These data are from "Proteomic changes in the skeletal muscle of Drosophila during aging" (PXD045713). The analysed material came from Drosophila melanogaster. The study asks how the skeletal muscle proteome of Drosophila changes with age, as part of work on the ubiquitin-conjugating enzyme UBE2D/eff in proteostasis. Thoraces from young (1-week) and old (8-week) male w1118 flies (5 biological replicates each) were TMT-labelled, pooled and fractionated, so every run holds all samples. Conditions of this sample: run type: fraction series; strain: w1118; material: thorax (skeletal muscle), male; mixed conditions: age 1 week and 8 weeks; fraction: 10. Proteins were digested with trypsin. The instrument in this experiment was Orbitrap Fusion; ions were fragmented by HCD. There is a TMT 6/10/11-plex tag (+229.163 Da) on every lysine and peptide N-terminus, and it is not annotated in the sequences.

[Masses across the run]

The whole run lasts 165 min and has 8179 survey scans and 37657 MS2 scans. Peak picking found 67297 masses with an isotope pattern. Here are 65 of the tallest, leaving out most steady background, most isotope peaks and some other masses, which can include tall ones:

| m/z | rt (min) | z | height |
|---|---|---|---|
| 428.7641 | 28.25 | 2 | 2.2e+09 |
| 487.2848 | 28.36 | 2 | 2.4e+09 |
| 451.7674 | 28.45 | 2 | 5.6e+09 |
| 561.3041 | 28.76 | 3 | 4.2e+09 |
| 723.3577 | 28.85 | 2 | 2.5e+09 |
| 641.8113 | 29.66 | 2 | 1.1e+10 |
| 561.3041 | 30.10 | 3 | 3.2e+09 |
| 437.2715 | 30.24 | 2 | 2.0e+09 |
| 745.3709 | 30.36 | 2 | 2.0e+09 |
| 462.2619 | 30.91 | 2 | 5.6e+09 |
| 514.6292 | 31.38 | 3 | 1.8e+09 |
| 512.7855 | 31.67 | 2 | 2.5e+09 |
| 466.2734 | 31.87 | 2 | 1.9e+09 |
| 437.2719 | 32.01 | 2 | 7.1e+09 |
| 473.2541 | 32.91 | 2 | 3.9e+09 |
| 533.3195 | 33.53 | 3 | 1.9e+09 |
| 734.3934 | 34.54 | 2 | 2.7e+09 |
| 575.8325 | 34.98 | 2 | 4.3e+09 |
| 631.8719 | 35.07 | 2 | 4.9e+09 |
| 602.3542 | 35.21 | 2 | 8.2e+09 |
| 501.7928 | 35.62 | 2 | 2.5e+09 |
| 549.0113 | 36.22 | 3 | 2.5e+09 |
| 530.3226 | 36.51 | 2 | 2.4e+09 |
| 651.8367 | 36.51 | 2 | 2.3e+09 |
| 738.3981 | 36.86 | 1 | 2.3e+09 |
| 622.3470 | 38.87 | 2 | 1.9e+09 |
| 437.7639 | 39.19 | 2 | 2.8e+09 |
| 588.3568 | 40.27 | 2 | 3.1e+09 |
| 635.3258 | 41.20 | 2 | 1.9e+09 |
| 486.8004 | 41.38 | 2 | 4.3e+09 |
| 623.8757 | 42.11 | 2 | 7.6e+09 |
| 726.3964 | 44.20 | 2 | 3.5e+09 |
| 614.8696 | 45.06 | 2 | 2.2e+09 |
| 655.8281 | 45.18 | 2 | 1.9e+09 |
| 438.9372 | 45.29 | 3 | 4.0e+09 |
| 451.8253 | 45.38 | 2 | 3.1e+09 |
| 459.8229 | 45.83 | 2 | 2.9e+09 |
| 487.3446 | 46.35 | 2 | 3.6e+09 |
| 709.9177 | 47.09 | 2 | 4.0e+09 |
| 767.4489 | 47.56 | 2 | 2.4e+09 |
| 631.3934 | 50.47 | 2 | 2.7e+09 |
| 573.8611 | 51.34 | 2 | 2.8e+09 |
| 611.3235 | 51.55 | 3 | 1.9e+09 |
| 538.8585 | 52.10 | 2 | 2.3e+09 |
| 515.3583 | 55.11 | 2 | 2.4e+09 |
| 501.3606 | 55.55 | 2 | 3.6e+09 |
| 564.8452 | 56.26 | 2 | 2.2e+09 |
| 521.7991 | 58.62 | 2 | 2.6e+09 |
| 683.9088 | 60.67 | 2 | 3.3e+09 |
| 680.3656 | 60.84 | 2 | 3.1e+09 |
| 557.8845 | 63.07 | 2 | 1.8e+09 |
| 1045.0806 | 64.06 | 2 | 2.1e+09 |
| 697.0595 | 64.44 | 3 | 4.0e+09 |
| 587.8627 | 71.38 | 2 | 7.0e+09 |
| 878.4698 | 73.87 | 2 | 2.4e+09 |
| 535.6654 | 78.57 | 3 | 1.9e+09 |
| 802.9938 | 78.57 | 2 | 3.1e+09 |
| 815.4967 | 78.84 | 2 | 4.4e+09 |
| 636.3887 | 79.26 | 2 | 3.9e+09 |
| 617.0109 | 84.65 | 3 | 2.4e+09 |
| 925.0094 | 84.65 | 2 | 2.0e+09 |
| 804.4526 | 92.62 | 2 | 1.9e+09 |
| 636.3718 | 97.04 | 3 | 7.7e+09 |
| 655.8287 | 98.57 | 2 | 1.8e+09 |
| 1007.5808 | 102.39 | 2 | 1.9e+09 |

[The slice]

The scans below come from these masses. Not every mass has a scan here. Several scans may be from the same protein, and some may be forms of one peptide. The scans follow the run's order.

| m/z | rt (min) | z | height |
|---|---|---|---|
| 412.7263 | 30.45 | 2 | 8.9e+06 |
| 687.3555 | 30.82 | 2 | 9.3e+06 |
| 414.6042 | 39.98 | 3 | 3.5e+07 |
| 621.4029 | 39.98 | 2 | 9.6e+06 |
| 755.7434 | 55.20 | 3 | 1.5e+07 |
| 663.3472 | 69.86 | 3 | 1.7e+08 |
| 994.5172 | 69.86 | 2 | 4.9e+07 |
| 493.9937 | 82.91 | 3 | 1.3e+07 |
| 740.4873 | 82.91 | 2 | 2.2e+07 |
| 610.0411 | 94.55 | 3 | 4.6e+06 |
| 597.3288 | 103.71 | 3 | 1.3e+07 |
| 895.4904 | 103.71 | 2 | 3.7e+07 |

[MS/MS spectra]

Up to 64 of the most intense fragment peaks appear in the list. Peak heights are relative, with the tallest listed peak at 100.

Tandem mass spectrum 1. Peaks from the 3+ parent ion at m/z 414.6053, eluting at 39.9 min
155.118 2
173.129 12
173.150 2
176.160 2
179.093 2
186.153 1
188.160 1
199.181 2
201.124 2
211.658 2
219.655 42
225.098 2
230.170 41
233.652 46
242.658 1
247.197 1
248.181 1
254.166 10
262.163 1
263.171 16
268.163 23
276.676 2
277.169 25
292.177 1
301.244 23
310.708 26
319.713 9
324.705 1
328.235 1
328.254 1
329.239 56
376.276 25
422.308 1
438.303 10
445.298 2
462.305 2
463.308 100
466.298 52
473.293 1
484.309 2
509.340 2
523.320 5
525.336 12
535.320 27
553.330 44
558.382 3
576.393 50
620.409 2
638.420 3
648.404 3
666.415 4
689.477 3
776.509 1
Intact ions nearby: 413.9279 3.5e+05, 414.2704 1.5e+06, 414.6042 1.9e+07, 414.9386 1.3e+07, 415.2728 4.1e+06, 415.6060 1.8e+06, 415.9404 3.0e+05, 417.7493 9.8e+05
Top candidate: VHSIISK
Probability correct: 0.99
Protein: Eukaryotic translation initiation factor 3 subunit C (eIF3c, A1ZAX1)
Peak identities:
173.129  SI-CO internal
201.124  SI internal
225.098  HS internal
230.170  cleaved tag
233.652  b2++
268.163  b3-H2O++
277.169  b3++
301.244  a1+
324.705  b4-H2O++
329.239  b1+
376.276  y1+
438.303  a2+
445.298  y2-H2O+
463.308  y2+
466.298  b2+
525.336  a3+
535.320  b3-H2O+
553.330  b3+
558.382  y3-H2O+
576.393  y3+
638.420  a4+
648.404  b4-H2O+
666.415  b4+
689.477  y4+
776.509  y5+

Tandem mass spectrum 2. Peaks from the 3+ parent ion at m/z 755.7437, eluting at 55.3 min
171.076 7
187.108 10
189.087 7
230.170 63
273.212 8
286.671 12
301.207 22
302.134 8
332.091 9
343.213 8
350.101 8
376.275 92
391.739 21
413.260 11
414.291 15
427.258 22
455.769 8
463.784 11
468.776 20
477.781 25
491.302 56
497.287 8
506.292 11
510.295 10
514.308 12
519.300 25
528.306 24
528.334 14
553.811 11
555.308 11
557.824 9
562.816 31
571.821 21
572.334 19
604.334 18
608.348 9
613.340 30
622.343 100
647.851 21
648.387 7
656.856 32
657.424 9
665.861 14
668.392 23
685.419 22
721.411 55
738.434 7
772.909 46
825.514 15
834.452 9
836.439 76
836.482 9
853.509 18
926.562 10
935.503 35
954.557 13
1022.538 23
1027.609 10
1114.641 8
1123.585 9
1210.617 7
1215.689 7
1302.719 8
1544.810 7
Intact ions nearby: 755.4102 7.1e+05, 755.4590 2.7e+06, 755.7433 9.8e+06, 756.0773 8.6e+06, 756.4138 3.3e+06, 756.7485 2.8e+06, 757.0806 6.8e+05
Top candidate: RGELPATTSTSVDVMDK
Probability correct: 0.99
Protein: Eukaryotic translation initiation factor 3 subunit C (eIF3c, A1ZAX1)
Peak identities:
171.076  TS-H2O internal
187.108  SV internal
189.087  TS internal
230.170  cleaved tag
286.671  b3++
302.134  SVD internal
343.213  b4++
376.275  y1+
391.739  b5++
427.258  b6++
468.776  b7-H2O++
477.781  b7++
491.302  y2+
519.300  b8-H2O++
528.306  b8++
555.308  b3-NH3+
562.816  b9-H2O++
571.821  b9++
572.334  b3+
604.334  y3-H2O+
613.340  b10-H2O++
622.343  y3+
656.856  b11-H2O++
657.424  a4+
665.861  b11++
668.392  b4-NH3+
685.419  b4+
721.411  y4+
772.909  b13++
825.514  a6+
836.439  y5+
836.482  b6-NH3+
853.509  b6+
926.562  a7+
935.503  y6+
954.557  b7+
1022.538  y7+
1123.585  y8+
1210.617  y9+
1544.810  b13+

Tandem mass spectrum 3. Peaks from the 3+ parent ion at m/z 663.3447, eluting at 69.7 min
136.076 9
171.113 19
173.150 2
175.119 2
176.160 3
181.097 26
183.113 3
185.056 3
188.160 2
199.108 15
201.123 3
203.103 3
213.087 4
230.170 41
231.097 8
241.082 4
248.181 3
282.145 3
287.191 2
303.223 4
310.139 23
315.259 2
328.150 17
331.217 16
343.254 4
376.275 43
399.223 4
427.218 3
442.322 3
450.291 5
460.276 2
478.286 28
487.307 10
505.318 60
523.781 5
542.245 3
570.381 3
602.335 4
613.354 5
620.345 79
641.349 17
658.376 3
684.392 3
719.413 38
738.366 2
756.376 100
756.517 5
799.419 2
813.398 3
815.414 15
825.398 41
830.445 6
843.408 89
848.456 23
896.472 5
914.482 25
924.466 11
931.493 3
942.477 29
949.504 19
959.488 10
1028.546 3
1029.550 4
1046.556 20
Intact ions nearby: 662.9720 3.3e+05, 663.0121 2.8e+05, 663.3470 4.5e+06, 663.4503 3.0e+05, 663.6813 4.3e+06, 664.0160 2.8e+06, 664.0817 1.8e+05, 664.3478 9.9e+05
Top candidate: TFYDSVPTEVDEK
Probability correct: 0.99
Protein: Uncharacterized protein, isoform B (CG9480, A0A0B4LH29)
Peak identities:
136.076  Imm-Y
171.113  PT-CO internal
181.097  PT-H2O internal
199.108  PT internal
203.103  TE-CO internal
213.087  TE-H2O internal
230.170  cleaved tag
231.097  TE internal
303.223  a1+
310.139  PTE-H2O internal
328.150  PTE internal
331.217  b1+
376.275  y1+
427.218  VPTE internal
450.291  a2+
460.276  b2-H2O+
478.286  b2+
487.307  y2-H2O+
505.318  y2+
523.781  y7++
542.245  PTEVD internal
602.335  y3-H2O+
613.354  a3+
620.345  y3+
641.349  b3+
719.413  y4+
738.366  b4-H2O+
756.376  b4+
815.414  a5+
825.398  b5-H2O+
830.445  y5-H2O+
843.408  b5+
848.456  y5+
914.482  a6+
924.466  b6-H2O+
931.493  y6-H2O+
942.477  b6+
949.504  y6+
1028.546  y7-H2O+
1029.550  y7-H2O+ 13C
1046.556  y7+

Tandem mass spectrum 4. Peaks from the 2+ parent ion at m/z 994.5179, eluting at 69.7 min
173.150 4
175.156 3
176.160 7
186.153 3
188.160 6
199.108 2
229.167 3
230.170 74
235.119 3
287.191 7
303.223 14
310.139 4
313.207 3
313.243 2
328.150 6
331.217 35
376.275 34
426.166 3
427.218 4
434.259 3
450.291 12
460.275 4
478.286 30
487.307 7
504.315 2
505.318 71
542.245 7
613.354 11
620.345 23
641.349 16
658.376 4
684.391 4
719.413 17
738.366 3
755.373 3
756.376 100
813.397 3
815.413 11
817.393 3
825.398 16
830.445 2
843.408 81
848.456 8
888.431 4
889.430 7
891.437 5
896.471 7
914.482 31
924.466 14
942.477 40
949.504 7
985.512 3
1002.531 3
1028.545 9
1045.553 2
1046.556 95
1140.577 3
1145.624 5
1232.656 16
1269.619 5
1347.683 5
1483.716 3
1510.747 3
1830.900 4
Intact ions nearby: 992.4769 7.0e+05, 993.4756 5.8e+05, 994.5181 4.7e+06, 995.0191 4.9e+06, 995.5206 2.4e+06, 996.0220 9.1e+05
The same neutral mass as scan 3, at another charge and at about the same time. Recurring here: scan 3's b6+, y1+, y2+, y3+, y4+, y5+, y6+ and y7+.
Top candidate: TFYDSVPTEVDEK
Probability correct: 0.99
Protein: Uncharacterized protein, isoform B (CG9480, A0A0B4LH29)
Peak identities:
199.108  PT internal
230.170  cleaved tag
303.223  a1+
310.139  PTE-H2O internal
328.150  PTE internal
331.217  b1+
376.275  y1+
426.166  FYD internal
427.218  VPTE internal
450.291  a2+
460.275  b2-H2O+
478.286  b2+
487.307  y2-H2O+
505.318  y2+
542.245  PTEVD internal
613.354  a3+
620.345  y3+
641.349  b3+
719.413  y4+
738.366  b4-H2O+
756.376  b4+
815.413  a5+
825.398  b5-H2O+
830.445  y5-H2O+
843.408  b5+
848.456  y5+
914.482  a6+
924.466  b6-H2O+
942.477  b6+
949.504  y6+
985.512  precursor-H2O++
1028.545  y7-H2O+
1046.556  y7+
1140.577  b8+
1145.624  y8+
1232.656  y9+
1269.619  b9+
1347.683  y10+
1483.716  b11+
1510.747  y11+

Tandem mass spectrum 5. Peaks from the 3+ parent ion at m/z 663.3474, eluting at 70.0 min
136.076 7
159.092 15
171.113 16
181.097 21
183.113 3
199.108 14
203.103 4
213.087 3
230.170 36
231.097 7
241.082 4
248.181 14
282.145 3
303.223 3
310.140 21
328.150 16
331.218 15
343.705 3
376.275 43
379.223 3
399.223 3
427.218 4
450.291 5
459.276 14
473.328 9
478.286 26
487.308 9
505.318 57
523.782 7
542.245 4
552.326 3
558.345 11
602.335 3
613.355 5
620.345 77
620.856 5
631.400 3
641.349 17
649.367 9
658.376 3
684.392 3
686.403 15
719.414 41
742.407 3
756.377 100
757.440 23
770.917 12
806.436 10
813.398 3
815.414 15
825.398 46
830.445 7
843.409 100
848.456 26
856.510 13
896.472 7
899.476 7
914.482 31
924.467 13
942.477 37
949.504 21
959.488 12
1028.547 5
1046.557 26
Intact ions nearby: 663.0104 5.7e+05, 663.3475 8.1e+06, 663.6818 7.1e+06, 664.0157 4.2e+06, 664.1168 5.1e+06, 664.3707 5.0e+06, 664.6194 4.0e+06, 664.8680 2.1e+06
The same neutral mass as scan 4, at another charge and at about the same time. Recurring here: scan 4's b6+, y1+, y2+, y3+, y4+, y5+, y6+ and y7+.
Top candidate: TFYDSVPTEVDEK
Probability correct: 0.99
Protein: Uncharacterized protein, isoform B (CG9480, A0A0B4LH29)
Peak identities:
136.076  Imm-Y
171.113  PT-CO internal
181.097  PT-H2O internal
199.108  PT internal
203.103  TE-CO internal
213.087  TE-H2O internal
230.170  cleaved tag
231.097  TE internal
303.223  a1+
310.140  PTE-H2O internal
328.150  PTE internal
331.218  b1+
376.275  y1+
427.218  VPTE internal
450.291  a2+
478.286  b2+
487.308  y2-H2O+
505.318  y2+
523.782  y7++
542.245  PTEVD internal
602.335  y3-H2O+
613.355  a3+
620.345  y3+
641.349  b3+
719.414  y4+
756.377  b4+
815.414  a5+
825.398  b5-H2O+
830.445  y5-H2O+
843.409  b5+
848.456  y5+
914.482  a6+
924.467  b6-H2O+
942.477  b6+
949.504  y6+
1028.547  y7-H2O+
1046.557  y7+

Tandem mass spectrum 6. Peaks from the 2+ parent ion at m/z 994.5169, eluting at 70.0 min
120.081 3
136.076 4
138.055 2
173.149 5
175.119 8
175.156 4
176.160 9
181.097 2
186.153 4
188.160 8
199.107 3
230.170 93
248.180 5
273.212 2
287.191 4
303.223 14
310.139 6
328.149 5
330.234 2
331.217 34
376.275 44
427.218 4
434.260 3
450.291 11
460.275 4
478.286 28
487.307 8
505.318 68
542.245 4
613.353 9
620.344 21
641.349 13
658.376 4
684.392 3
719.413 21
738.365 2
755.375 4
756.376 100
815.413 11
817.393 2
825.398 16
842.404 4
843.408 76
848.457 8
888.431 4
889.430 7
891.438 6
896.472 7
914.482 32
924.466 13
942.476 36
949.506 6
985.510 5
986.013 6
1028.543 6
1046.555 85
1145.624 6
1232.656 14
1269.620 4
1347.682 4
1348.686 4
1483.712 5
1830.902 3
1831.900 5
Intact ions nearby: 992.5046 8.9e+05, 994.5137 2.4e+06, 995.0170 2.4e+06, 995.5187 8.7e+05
Same neutral mass as scan 5, in a different charge state and at about the same time. The peaks in common include that scan's b6+, y1+, y2+, y3+, y4+, y5+, y6+ and y7+.
Top candidate: TFYDSVPTEVDEK
Probability correct: 0.99
Protein: Uncharacterized protein, isoform B (CG9480, A0A0B4LH29)
Peak identities:
120.081  Imm-F
136.076  Imm-Y
181.097  PT-H2O internal
199.107  PT internal
230.170  cleaved tag
303.223  a1+
310.139  PTE-H2O internal
328.149  PTE internal
331.217  b1+
376.275  y1+
427.218  VPTE internal
450.291  a2+
460.275  b2-H2O+
478.286  b2+
487.307  y2-H2O+
505.318  y2+
542.245  PTEVD internal
613.353  a3+
620.344  y3+
641.349  b3+
719.413  y4+
738.365  b4-H2O+
756.376  b4+
815.413  a5+
825.398  b5-H2O+
843.408  b5+
848.457  y5+
914.482  a6+
924.466  b6-H2O+
942.476  b6+
949.506  y6+
985.510  precursor-H2O++
986.013  precursor-H2O++ 13C
1028.543  y7-H2O+
1046.555  y7+
1145.624  y8+
1232.656  y9+
1269.620  b9+
1347.682  y10+
1348.686  y10+ 13C
1483.712  b11+

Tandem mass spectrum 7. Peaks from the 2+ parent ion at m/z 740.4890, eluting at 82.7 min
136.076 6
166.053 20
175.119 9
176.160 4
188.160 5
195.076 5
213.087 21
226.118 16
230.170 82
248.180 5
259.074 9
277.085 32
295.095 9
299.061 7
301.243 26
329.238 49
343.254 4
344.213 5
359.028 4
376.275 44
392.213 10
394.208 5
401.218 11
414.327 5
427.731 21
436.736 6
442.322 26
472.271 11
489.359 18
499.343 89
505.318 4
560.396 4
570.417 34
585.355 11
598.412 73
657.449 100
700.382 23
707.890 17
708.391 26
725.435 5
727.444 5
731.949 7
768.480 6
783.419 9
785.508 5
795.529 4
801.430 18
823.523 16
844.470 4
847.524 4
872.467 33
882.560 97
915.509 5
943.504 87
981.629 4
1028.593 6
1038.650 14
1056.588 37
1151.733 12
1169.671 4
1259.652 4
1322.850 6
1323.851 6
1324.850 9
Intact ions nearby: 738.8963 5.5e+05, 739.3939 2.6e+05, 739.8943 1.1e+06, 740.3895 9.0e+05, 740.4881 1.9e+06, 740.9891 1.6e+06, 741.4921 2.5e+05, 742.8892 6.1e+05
Top candidate: VIGVPQPALK
Probability correct: 0.99
Protein: Stretchin-Mlck, isoform U (Strn-Mlck, A0A0B4KG35)
Peak identities:
226.118  PQ internal
230.170  cleaved tag
301.243  a1+
329.238  b1+
376.275  y1+
394.208  PQPA internal
414.327  a2+
442.322  b2+
489.359  y2+
499.343  b3+
560.396  y3+
570.417  a4+
598.412  b4+
657.449  y4+
768.480  y5-NH3+
785.508  y5+
795.529  a6+
823.523  b6+
882.560  y6+
981.629  y7+
1038.650  y8+
1151.733  y9+

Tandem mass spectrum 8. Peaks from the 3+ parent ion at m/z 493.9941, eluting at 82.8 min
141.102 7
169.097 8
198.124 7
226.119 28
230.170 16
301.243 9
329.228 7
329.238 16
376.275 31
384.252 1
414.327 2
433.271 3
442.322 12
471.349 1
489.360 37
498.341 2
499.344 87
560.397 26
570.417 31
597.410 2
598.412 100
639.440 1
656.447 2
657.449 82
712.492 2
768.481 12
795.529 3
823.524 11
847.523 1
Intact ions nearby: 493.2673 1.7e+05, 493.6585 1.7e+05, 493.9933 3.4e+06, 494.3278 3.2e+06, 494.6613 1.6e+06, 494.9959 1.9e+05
The same neutral mass as scan 7, at another charge and at about the same time. Recurring here: scan 7's b2+, b3+, b4+, b6+, y1+, y2+, y3+ and y4+.
Top candidate: VIGVPQPALK
Probability correct: 0.99
Protein: Stretchin-Mlck, isoform U (Strn-Mlck, A0A0B4KG35)
Peak identities:
141.102  PA-CO internal
169.097  PA internal
198.124  PQ-CO internal
226.119  PQ internal
230.170  cleaved tag
301.243  a1+
329.228  y4++
329.238  b1+
376.275  y1+
414.327  a2+
433.271  y6-NH3++
442.322  b2+
471.349  a3+
489.360  y2+
499.344  b3+
560.397  y3+
570.417  a4+
598.412  b4+
639.440  y4-H2O+
657.449  y4+
768.481  y5-NH3+
795.529  a6+
823.524  b6+

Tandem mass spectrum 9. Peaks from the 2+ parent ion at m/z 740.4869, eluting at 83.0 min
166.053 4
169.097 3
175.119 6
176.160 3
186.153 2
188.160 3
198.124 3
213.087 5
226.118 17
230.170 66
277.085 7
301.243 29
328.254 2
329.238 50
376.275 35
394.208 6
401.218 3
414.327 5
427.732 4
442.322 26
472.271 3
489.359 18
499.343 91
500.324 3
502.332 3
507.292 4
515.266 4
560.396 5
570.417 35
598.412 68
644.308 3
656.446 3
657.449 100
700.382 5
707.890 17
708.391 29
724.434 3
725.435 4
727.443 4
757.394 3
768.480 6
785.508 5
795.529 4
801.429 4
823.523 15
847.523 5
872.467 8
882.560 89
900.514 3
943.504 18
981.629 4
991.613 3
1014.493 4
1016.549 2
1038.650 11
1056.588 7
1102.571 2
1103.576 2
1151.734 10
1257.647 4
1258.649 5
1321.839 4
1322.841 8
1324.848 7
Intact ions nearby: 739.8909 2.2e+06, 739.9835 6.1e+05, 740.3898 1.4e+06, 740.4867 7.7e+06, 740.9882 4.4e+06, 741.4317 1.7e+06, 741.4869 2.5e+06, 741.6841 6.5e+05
Same neutral mass as scan 8, at another charge and at about the same time. The peaks in common include scan 8's b2+, b3+, b4+, b6+, y1+, y2+, y3+ and y4+.
Top candidate: VIGVPQPALK
Probability correct: 0.99
Protein: Stretchin-Mlck, isoform U (Strn-Mlck, A0A0B4KG35)
Peak identities:
169.097  PA internal
198.124  PQ-CO internal
226.118  PQ internal
230.170  cleaved tag
301.243  a1+
329.238  b1+
376.275  y1+
394.208  PQPA internal
414.327  a2+
442.322  b2+
489.359  y2+
499.343  b3+
507.292  PQPAL internal
560.396  y3+
570.417  a4+
598.412  b4+
657.449  y4+
768.480  y5-NH3+
785.508  y5+
795.529  a6+
823.523  b6+
882.560  y6+
981.629  y7+
991.613  b8+
1038.650  y8+
1151.734  y9+

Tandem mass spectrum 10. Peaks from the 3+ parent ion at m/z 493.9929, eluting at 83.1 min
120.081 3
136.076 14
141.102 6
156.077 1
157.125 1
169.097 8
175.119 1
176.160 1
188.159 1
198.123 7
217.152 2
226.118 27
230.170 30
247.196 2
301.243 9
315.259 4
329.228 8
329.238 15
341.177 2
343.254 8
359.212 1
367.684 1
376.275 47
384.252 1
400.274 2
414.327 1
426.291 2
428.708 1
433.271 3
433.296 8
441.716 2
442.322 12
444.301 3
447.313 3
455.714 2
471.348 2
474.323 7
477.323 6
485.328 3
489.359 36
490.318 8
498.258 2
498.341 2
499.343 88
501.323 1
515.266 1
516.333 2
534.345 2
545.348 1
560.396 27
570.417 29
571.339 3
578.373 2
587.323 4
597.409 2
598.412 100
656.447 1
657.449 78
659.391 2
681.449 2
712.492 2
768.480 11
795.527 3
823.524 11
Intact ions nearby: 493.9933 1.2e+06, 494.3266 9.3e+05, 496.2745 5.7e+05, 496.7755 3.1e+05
The same neutral mass as scan 9, in a different charge state and at about the same time. Recurring here: scan 9's b2+, b3+, b4+, b6+, y1+, y2+, y3+ and y4+.
Top candidate: VIGVPQPALK
Probability correct: 0.99
Protein: Stretchin-Mlck, isoform U (Strn-Mlck, A0A0B4KG35)
Peak identities:
141.102  PA-CO internal
169.097  PA internal
198.123  PQ-CO internal
226.118  PQ internal
230.170  cleaved tag
301.243  a1+
329.228  y4++
329.238  b1+
376.275  y1+
414.327  a2+
433.271  y6-NH3++
442.322  b2+
471.348  a3+
489.359  y2+
499.343  b3+
560.396  y3+
570.417  a4+
598.412  b4+
657.449  y4+
768.480  y5-NH3+
795.527  a6+
823.524  b6+

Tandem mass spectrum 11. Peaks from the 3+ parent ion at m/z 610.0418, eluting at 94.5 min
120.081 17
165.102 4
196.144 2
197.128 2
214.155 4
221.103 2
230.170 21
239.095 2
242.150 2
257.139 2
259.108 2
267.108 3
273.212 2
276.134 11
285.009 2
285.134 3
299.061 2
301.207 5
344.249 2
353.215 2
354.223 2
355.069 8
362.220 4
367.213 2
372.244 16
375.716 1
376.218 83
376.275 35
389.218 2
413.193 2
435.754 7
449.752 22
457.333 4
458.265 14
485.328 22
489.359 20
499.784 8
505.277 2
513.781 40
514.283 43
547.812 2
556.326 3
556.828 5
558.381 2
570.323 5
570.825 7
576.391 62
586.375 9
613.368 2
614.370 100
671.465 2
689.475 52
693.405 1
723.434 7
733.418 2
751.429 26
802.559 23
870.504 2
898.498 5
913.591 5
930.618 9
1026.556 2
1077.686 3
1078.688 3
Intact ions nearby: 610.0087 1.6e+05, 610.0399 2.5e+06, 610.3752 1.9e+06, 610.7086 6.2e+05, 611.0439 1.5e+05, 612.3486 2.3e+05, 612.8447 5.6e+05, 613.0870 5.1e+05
Top candidate: AAIEHFQIISLK
Probability correct: 0.99
Protein: Golgi complex-localized glycoprotein 1, isoform B (Glg1, M9PIG4)
Peak identities:
120.081  Imm-F
214.155  QI-CO internal
230.170  cleaved tag
242.150  QI internal
257.139  HF-CO internal
267.108  EH internal
273.212  a1+
276.134  FQ internal
285.134  HF internal
301.207  b1+
344.249  a2+
367.213  b5-H2O++
372.244  b2+
376.218  b5++
376.275  y1+
389.218  FQI internal
413.193  HFQ internal
449.752  b6++
457.333  a3+
485.328  b3+
489.359  y2+
513.781  b7++
514.283  b7++ 13C
558.381  y3-H2O+
570.323  b8++
576.391  y3+
586.375  a4+
614.370  b4+
671.465  y4-H2O+
689.475  y4+
723.434  a5+
733.418  b5-H2O+
751.429  b5+
802.559  y5+
870.504  a6+
898.498  b6+
913.591  y6-NH3+
930.618  y6+
1026.556  b7+
1077.686  y7+
1078.688  y7+ 13C

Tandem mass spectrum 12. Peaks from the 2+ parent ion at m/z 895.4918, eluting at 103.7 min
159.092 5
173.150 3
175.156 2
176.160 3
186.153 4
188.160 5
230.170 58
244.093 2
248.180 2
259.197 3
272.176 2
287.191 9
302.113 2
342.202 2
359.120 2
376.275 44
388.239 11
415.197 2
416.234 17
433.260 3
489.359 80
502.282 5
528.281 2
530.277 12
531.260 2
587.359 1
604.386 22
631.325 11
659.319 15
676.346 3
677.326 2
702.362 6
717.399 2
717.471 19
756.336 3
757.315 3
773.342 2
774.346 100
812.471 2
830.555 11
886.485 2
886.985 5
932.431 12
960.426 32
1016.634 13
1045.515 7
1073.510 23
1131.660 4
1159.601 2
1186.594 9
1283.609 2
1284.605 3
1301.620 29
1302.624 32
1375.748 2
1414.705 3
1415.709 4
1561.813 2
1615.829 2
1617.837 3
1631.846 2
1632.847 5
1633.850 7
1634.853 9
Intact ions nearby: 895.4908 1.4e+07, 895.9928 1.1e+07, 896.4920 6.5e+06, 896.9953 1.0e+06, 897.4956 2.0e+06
Top candidate: GENEDWLLDIK
Probability correct: 0.99
Protein: Stretchin-Mlck, isoform U (Strn-Mlck, A0A0B4KG35)
Peak identities:
159.092  Imm-W
230.170  cleaved tag
244.093  EN internal
259.197  a1+
287.191  b1+
302.113  DW internal
342.202  LLD internal
359.120  NED internal
376.275  y1+
388.239  a2+
415.197  DWL internal
416.234  b2+
489.359  y2+
502.282  a3+
528.281  DWLL internal
530.277  b3+
587.359  y3-NH3+
604.386  y3+
631.325  a4+
659.319  b4+
717.471  y4+
756.336  b5-H2O+
757.315  b5-NH3+
774.346  b5+
830.555  y5+
886.485  precursor-H2O++
886.985  precursor-NH3++
932.431  a6+
960.426  b6+
1016.634  y6+
1045.515  a7+
1073.510  b7+
1131.660  y7+
1186.594  b8+
1283.609  b9-H2O+
1284.605  b9-NH3+
1301.620  b9+
1302.624  b9+ 13C
1414.705  b10+
1415.709  b10+ 13C

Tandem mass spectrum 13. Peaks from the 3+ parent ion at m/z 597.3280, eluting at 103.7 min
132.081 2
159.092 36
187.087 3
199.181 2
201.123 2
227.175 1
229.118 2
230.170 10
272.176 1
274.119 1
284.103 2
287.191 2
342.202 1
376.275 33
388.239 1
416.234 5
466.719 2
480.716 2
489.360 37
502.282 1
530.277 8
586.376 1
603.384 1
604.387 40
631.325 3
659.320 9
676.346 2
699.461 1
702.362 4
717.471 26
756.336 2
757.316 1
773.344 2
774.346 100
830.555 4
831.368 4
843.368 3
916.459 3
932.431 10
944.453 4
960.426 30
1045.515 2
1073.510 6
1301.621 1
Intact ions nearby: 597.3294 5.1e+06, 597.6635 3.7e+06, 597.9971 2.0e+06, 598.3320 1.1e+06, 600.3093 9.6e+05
The same neutral mass as scan 12, in a different charge state and at about the same time. Shared peaks include scan 12's b6+, b7+, b9+, y1+, y2+, y3+, y4+ and y5+.
Top candidate: GENEDWLLDIK
Probability correct: 0.99
Protein: Stretchin-Mlck, isoform U (Strn-Mlck, A0A0B4KG35)
Peak identities:
159.092  Imm-W
199.181  LL-CO internal
201.123  LD-CO internal
227.175  LL internal
229.118  LD internal
230.170  cleaved tag
287.191  b1+
342.202  LLD internal
376.275  y1+
388.239  a2+
416.234  b2+
489.360  y2+
502.282  a3+
530.277  b3+
586.376  y3-H2O+
604.387  y3+
631.325  a4+
659.320  b4+
699.461  y4-H2O+
717.471  y4+
756.336  b5-H2O+
757.316  b5-NH3+
774.346  b5+
830.555  y5+
932.431  a6+
960.426  b6+
1045.515  a7+
1073.510  b7+
1301.621  b9+

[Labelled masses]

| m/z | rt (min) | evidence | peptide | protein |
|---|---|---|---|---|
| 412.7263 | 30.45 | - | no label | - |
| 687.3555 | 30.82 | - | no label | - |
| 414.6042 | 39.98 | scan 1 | VHSIISK | eIF3c |
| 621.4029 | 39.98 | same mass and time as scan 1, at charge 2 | VHSIISK | eIF3c |
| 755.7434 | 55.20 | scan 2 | RGELPATTSTSVDVMDK | eIF3c |
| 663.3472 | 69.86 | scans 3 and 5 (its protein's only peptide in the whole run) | TFYDSVPTEVDEK | Uncharacterized protein, isoform B (A0A0B4LH29) (rests on one peptide) |
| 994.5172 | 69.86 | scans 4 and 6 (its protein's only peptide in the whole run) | TFYDSVPTEVDEK | Uncharacterized protein, isoform B (A0A0B4LH29) (rests on one peptide) |
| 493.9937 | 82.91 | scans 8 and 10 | VIGVPQPALK | Strn-Mlck |
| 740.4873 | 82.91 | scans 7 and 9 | VIGVPQPALK | Strn-Mlck |
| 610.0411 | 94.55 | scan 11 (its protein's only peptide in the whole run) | AAIEHFQIISLK | Glg1 (rests on one peptide) |
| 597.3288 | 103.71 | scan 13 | GENEDWLLDIK | Strn-Mlck |
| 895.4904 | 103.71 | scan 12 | GENEDWLLDIK | Strn-Mlck |

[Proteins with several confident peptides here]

- Scans 1 and 2: 2 peptides of Eukaryotic translation initiation factor 3 subunit C (eIF3c, A1ZAX1). These scans cover residues 500-516 and 784-790 of its 910 residues.
- Scans 7, 8, 9, 10, 12 and 13: 2 peptides of Stretchin-Mlck, isoform U (Strn-Mlck, A0A0B4KG35). These scans cover residues 588-598 and 658-667 of its 8255 residues.